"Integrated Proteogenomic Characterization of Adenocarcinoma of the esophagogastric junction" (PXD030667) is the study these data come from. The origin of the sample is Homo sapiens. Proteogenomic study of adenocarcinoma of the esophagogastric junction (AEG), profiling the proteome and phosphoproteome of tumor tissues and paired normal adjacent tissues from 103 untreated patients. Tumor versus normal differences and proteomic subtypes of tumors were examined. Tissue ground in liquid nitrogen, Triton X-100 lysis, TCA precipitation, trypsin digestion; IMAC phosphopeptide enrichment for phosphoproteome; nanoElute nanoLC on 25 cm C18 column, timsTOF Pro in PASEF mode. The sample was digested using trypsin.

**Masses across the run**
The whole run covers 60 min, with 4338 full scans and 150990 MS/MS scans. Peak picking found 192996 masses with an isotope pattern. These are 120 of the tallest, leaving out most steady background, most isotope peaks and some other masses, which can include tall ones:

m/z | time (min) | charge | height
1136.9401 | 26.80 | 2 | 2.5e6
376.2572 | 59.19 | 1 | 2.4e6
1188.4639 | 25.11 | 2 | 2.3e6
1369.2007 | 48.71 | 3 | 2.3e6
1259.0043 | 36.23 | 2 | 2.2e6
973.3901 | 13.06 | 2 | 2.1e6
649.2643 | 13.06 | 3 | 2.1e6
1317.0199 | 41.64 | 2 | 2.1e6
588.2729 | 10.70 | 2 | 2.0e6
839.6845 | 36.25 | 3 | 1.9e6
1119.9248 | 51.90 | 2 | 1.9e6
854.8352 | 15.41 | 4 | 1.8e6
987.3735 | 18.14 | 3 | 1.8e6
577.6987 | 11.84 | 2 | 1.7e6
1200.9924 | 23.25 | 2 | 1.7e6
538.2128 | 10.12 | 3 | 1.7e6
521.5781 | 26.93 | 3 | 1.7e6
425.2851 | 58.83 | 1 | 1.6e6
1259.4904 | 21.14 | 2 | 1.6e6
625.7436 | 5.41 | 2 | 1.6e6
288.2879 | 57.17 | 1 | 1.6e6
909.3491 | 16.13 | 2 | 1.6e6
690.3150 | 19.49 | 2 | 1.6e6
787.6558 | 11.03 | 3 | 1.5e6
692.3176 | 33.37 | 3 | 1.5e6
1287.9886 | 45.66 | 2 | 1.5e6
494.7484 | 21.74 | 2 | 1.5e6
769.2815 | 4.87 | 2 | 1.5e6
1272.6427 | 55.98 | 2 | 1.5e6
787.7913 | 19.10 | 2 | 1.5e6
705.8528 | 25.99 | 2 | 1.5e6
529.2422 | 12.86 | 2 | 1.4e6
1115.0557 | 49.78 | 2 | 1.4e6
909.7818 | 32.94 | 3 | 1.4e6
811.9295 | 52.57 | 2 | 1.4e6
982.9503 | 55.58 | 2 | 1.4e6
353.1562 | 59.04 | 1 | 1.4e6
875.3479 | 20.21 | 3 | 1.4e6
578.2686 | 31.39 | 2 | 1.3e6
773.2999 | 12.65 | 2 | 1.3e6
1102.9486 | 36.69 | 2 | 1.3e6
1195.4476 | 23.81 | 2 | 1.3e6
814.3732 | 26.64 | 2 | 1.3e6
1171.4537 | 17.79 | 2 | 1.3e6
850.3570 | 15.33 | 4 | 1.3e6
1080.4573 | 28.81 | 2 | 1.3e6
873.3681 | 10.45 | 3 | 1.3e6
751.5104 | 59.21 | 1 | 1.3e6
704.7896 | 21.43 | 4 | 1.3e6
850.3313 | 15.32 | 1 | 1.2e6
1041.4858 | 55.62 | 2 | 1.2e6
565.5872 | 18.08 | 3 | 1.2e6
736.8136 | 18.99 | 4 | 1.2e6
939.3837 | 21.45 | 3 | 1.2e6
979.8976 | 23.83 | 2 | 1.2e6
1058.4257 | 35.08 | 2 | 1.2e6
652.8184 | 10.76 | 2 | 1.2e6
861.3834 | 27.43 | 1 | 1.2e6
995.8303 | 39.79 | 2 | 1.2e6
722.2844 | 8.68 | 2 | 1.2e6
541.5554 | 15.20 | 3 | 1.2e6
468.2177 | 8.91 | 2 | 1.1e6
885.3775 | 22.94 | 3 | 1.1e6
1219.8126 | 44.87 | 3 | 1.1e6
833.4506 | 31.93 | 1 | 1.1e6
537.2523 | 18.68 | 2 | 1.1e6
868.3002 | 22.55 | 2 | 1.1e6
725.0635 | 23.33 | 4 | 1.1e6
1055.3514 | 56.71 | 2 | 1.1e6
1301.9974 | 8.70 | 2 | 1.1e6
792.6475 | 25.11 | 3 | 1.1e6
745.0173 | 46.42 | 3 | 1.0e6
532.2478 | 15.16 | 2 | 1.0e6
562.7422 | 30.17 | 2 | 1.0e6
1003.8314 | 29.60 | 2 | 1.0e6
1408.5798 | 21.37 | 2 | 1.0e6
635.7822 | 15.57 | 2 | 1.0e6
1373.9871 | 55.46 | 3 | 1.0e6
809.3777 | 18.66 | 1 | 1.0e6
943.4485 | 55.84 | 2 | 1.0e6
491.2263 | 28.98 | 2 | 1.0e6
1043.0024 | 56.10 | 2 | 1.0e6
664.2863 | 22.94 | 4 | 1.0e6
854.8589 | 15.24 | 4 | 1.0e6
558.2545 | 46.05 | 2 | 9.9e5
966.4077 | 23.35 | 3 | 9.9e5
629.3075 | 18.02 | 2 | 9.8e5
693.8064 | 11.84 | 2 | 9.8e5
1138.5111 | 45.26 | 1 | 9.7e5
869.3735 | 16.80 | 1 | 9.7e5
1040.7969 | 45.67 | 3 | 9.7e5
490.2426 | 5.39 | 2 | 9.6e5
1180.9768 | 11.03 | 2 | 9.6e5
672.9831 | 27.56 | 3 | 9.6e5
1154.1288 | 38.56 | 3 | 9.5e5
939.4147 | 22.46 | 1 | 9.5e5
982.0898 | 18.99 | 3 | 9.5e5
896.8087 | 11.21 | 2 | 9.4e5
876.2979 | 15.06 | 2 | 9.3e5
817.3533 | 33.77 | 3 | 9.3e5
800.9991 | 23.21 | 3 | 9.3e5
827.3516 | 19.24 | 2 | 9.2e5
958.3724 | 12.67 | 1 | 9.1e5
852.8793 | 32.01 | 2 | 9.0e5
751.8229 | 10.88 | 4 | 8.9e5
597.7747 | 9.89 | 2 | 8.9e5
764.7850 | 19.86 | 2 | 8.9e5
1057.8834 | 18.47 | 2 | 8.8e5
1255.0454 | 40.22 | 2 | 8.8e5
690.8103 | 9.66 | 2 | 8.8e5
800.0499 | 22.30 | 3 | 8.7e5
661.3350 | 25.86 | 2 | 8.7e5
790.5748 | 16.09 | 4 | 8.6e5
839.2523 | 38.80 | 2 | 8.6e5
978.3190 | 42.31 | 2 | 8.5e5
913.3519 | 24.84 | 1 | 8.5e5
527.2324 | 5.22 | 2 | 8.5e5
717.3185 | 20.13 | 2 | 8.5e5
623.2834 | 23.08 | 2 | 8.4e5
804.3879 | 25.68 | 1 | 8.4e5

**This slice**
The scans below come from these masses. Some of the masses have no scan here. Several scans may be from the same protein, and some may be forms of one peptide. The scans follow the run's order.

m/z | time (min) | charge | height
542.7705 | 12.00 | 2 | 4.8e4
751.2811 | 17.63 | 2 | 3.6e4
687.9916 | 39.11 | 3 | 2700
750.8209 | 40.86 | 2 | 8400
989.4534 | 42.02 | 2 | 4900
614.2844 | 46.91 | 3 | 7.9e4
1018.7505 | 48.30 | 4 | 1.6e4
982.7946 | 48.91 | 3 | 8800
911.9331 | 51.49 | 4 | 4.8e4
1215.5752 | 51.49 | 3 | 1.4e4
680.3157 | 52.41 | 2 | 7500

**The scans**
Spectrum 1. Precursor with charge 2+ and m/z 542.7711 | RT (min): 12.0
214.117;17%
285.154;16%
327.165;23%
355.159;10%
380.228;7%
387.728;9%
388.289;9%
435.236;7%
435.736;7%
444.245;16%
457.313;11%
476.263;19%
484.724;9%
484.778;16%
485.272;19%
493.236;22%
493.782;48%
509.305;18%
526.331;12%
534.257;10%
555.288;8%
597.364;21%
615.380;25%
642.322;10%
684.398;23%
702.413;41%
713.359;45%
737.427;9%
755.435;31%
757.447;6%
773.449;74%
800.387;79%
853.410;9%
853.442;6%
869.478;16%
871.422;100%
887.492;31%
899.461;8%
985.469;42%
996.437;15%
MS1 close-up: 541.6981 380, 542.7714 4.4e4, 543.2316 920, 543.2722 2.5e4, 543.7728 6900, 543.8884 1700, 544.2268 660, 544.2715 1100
Labelled peaks:
mz,ion
388.29,y3
555.29,y4
642.32,y5
713.36,y6
800.39,y7
871.42,y8
985.47,y9
493.24,y9^2
214.12,b2
285.15,b3
457.31,y4-H3PO4
615.38,y6-H3PO4
702.41,y7-H3PO4
773.45,y8-H3PO4
853.41,y8-H2O
887.49,y9-H3PO4
444.25,y9-H3PO4^2
484.72,y9-NH3^2
355.16,b4-NH3
493.78,parent-H3PO4^2
534.26,parent-NH3^2
Assignment: VNASASS[+79.9663]LKK (confident)

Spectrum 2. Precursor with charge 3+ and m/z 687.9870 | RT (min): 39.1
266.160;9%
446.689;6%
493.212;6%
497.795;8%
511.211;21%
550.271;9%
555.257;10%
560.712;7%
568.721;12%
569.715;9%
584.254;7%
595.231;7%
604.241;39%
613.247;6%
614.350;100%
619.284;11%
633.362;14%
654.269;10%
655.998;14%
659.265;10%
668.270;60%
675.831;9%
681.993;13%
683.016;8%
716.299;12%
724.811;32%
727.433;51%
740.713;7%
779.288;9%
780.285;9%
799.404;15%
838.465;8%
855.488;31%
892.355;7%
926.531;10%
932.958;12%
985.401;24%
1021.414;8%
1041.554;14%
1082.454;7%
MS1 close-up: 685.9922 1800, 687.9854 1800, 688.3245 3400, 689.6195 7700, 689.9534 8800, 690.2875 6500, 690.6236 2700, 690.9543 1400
Labelled peaks:
mz,ion
855.49,y8
926.53,y9
838.47,y8-NH3
681.99,parent-H2O^3
Assignment: S[+79.9663]ETAPAETATPAPVEKSPAK (unlikely); else SETAPAETAT[+79.9663]PAPVEKSPAK (unlikely); else SET[+79.9663]APAETATPAPVEKSPAK (unlikely)
Too few site-determining ions to place the modification firmly.

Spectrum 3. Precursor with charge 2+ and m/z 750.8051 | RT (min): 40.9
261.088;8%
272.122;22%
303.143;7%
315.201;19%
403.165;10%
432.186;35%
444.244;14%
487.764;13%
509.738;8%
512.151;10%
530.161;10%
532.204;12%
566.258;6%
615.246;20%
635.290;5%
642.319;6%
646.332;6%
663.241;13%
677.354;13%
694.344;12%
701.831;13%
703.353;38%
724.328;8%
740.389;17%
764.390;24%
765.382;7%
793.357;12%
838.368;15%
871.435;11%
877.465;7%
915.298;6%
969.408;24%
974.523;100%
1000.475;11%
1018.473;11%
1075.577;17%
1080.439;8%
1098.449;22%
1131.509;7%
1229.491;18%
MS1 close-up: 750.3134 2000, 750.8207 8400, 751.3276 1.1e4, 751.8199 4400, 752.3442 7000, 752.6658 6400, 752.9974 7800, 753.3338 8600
Labelled peaks:
mz,ion
315.20,y3
444.24,y4
724.33,y6
838.37,y7
969.41,y8
1098.45,y9
1229.49,y10
615.25,y10^2
272.12,b3
403.17,b4
532.20,b5
663.24,b6
740.39,y7-H3PO4
871.44,y8-H3PO4
1000.48,y9-H3PO4
1080.44,y9-H2O
1131.51,y10-H3PO4
566.26,y10-H3PO4^2
261.09,int ME
Assignment: DGVMEMNS[+79.9663]IEPAK (confident)

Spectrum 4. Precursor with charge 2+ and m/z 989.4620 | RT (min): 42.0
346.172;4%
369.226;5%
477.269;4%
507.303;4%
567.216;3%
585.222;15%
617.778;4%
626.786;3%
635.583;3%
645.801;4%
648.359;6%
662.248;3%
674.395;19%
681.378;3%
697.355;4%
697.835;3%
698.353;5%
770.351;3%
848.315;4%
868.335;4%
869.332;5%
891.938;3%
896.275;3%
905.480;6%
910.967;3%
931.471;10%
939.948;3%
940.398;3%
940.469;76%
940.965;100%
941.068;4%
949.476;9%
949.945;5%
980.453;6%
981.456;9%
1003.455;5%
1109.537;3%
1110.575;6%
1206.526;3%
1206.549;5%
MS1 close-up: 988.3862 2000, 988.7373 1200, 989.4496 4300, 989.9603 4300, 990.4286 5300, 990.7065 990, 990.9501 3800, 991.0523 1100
Labelled peaks:
mz,ion
674.40,y6
1110.58,y9
697.36,y12^2
585.22,b6
868.34,b9
648.36,y12-H3PO4^2
567.22,b6-H2O
1206.55,b12-H3PO4
940.47,parent-H3PO4^2
980.45,parent-H2O^2
940.97,parent-H3PO4^2 M+1
Assignment: HSASSDPADRLS[+79.9663]PFLAAR (possible)

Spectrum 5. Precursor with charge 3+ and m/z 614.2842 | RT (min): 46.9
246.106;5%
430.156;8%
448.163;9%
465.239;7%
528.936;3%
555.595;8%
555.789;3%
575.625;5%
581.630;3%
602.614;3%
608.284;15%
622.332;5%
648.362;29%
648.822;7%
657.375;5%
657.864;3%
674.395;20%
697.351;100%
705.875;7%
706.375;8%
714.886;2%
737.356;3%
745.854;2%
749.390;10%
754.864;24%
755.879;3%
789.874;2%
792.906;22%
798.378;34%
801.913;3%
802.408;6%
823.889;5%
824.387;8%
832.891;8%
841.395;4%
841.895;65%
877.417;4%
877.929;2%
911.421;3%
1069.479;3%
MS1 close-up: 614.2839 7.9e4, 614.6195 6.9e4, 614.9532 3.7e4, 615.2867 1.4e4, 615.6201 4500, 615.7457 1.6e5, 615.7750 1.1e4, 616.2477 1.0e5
Labelled peaks:
mz,ion
674.40,y6
841.40,y7
555.79,y9^2
648.82,y11^2
697.35,y12^2
754.86,y13^2
798.38,y14^2
841.90,y15^2
877.42,y16^2
246.11,b3
448.16,b5
657.38,y6-NH3
648.36,y12-H3PO4^2
705.88,y13-H3PO4^2
745.85,y13-H2O^2
749.39,y14-H3PO4^2
789.87,y14-NH3^2
792.91,y15-H3PO4^2
832.89,y15-H2O^2
430.16,b5-H2O
1069.48,b11-H3PO4
581.63,parent-H3PO4^3
608.28,parent-H2O^3
706.38,y13-H3PO4^2 M+1
Assignment: SASSDPADRLS[+79.9663]PFLAAR (confident)

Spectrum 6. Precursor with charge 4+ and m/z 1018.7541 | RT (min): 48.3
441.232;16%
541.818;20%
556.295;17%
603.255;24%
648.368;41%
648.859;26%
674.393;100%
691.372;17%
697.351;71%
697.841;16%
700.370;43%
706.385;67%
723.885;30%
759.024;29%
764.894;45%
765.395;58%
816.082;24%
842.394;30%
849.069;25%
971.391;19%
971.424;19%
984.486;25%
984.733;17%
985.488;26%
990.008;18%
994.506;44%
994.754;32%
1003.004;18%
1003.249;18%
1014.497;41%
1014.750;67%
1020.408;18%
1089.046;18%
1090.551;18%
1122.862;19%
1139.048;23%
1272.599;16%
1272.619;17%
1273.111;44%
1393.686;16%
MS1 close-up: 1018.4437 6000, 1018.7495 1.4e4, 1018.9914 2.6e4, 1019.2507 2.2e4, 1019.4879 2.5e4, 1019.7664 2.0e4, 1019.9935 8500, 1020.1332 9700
Labelled peaks:
mz,ion
674.39,y6
1393.69,y12
697.35,y12^2
759.02,y21^3
1272.62,y24^2
1122.86,y32^3
984.49,y37^4
706.39,b6
700.37,b13^2
764.89,b14^2
648.37,y12-H3PO4^2
1089.05,y21-H3PO4^2
691.37,b13-H2O^2
1014.50,parent-NH3^4
441.23,int PELT
765.40,b14^2 M+1
984.73,y37^4 M+1
1014.75,parent-NH3^4 M+1
1273.11,y24^2 M+1
Assignment: HPELTKPPPLM[+15.9949]AAEPTAPLSHSASSDPADRLS[+79.9663]PFLAAR (possible)

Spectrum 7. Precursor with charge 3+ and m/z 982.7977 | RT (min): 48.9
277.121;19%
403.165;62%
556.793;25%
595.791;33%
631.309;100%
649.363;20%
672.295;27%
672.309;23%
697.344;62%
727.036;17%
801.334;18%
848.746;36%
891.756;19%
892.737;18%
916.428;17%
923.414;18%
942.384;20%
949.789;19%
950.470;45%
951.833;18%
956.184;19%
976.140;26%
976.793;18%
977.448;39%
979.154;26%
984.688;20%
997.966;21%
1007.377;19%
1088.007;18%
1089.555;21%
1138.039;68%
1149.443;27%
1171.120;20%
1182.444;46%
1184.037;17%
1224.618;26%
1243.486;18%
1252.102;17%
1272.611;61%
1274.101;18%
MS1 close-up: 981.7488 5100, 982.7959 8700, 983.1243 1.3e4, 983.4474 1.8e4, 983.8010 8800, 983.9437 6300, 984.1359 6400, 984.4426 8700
Labelled peaks:
mz,ion
697.34,y12^2
1138.04,y21^2
1272.61,y24^2
891.76,y25^3
403.17,b4
672.30,b7
1088.01,b22-H3PO4^2
976.79,parent-H2O^3
Assignment: MAAEPTAPLSHSASSDPADRLS[+79.9663]PFLAAR (possible)

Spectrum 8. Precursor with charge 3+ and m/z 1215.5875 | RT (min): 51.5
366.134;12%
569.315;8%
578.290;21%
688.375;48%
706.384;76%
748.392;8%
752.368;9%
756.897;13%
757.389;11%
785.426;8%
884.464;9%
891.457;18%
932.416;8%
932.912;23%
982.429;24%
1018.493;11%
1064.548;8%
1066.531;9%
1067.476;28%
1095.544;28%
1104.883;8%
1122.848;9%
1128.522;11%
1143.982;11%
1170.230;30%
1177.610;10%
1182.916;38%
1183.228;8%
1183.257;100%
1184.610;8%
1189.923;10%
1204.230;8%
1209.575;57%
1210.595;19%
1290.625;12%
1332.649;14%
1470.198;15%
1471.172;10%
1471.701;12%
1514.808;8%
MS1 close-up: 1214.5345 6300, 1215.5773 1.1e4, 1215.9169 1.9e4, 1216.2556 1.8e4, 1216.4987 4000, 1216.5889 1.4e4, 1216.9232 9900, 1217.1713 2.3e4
Labelled peaks:
mz,ion
982.43,y8
932.42,y17^2
1470.20,y28^2
578.29,b5
706.38,b6
756.90,b14^2
891.46,b17^2
884.46,y8-H3PO4
688.38,b6-H2O
785.43,b7-H2O
748.39,b14-NH3^2
1182.92,parent-H3PO4^3
1209.58,parent-H2O^3
1183.26,parent-H3PO4^3 M+1
Assignment: HPELTKPPPLMAAEPTAPLSHSASSDPADRLS[+79.9663]PF (possible)

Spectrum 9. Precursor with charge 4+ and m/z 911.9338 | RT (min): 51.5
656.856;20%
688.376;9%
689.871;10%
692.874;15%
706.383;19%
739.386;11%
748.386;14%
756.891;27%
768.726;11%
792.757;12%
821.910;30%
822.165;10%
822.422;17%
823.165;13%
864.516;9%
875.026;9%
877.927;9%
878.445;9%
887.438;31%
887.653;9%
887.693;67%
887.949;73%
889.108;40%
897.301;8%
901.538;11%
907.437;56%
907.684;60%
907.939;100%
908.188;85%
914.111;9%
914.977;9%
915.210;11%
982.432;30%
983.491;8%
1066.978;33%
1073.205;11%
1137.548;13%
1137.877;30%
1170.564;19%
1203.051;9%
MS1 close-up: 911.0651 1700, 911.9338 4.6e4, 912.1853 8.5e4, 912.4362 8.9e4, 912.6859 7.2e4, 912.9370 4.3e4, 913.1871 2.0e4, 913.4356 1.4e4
Labelled peaks:
mz,ion
982.43,y8
1066.98,y20^2
1137.55,y32^3
706.38,b6
656.86,b12^2
756.89,b14^2
739.39,b21^3
688.38,b6-H2O
748.39,b14-NH3^2
887.44,parent-H3PO4^4
907.44,parent-H2O^4
907.68,parent-NH3^4
887.69,parent-H3PO4^4 M+1
887.95,parent-H3PO4^4 M+2
907.94,parent-NH3^4 M+1
908.19,parent-NH3^4 M+2
1137.88,y32^3 M+1
Assignment: HPELTKPPPLMAAEPTAPLSHSASSDPADRLS[+79.9663]PF (possible)

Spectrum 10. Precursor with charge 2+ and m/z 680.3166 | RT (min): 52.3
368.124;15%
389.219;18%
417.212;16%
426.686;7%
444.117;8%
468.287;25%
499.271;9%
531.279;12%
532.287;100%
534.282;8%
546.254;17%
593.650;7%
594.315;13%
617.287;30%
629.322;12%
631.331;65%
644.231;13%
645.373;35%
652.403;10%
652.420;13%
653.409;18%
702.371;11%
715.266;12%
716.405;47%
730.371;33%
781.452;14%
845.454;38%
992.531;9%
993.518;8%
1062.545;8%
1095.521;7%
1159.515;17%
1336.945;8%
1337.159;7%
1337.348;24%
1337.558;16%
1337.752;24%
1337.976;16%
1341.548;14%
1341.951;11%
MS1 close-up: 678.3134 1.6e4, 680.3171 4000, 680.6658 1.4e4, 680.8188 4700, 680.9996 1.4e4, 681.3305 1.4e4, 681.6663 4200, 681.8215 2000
Labelled peaks:
mz,ion
532.29,y4
645.37,y5
716.41,y6
845.45,y7
992.53,y8
1159.52,y9
368.12,b3
644.23,b5
715.27,b6
781.45,y7-CH4SO
1095.52,y9-CH4SO
531.28,y9-H3PO4^2
417.21,b4-H3PO4
546.25,b5-H3PO4
617.29,b6-H3PO4
730.37,b7-H3PO4
631.33,parent-H3PO4^2
444.12,int S[+79.9663]FE
Assignment: TVS[+79.9663]FEALPIM[+15.9949]R (probable); else T[+79.9663]VSFEALPIM[+15.9949]R (unlikely)
Too few site-determining ions to place the modification firmly.

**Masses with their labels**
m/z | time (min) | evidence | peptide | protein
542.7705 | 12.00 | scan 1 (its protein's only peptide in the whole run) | VNASASS[+79.9663]LKK | FSCN1 (rests on one peptide)
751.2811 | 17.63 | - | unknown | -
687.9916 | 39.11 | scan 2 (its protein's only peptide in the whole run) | S[+79.9663]ETAPAETATPAPVEKSPAK (only a guess) | H1-5, if the peptide is right (rests on one peptide)
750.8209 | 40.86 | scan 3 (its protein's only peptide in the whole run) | DGVMEMNS[+79.9663]IEPAK | SLC2A3 (rests on one peptide)
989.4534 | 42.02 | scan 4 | HSASSDPADRLS[+79.9663]PFLAAR (uncertain) | TBC1D24, if the peptide is right
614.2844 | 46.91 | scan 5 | SASSDPADRLS[+79.9663]PFLAAR | TBC1D24
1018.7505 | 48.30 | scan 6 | HPELTKPPPLM[+15.9949]AAEPTAPLSHSASSDPADRLS[+79.9663]PFLAAR (uncertain) | TBC1D24, if the peptide is right
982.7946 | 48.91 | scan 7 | MAAEPTAPLSHSASSDPADRLS[+79.9663]PFLAAR (uncertain) | TBC1D24, if the peptide is right
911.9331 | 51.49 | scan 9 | HPELTKPPPLMAAEPTAPLSHSASSDPADRLS[+79.9663]PF (uncertain) | TBC1D24, if the peptide is right
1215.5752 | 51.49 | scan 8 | HPELTKPPPLMAAEPTAPLSHSASSDPADRLS[+79.9663]PF (uncertain) | TBC1D24, if the peptide is right
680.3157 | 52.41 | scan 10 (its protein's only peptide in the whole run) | TVS[+79.9663]FEALPIM[+15.9949]R (site uncertain) | ANKRD28 (rests on one peptide)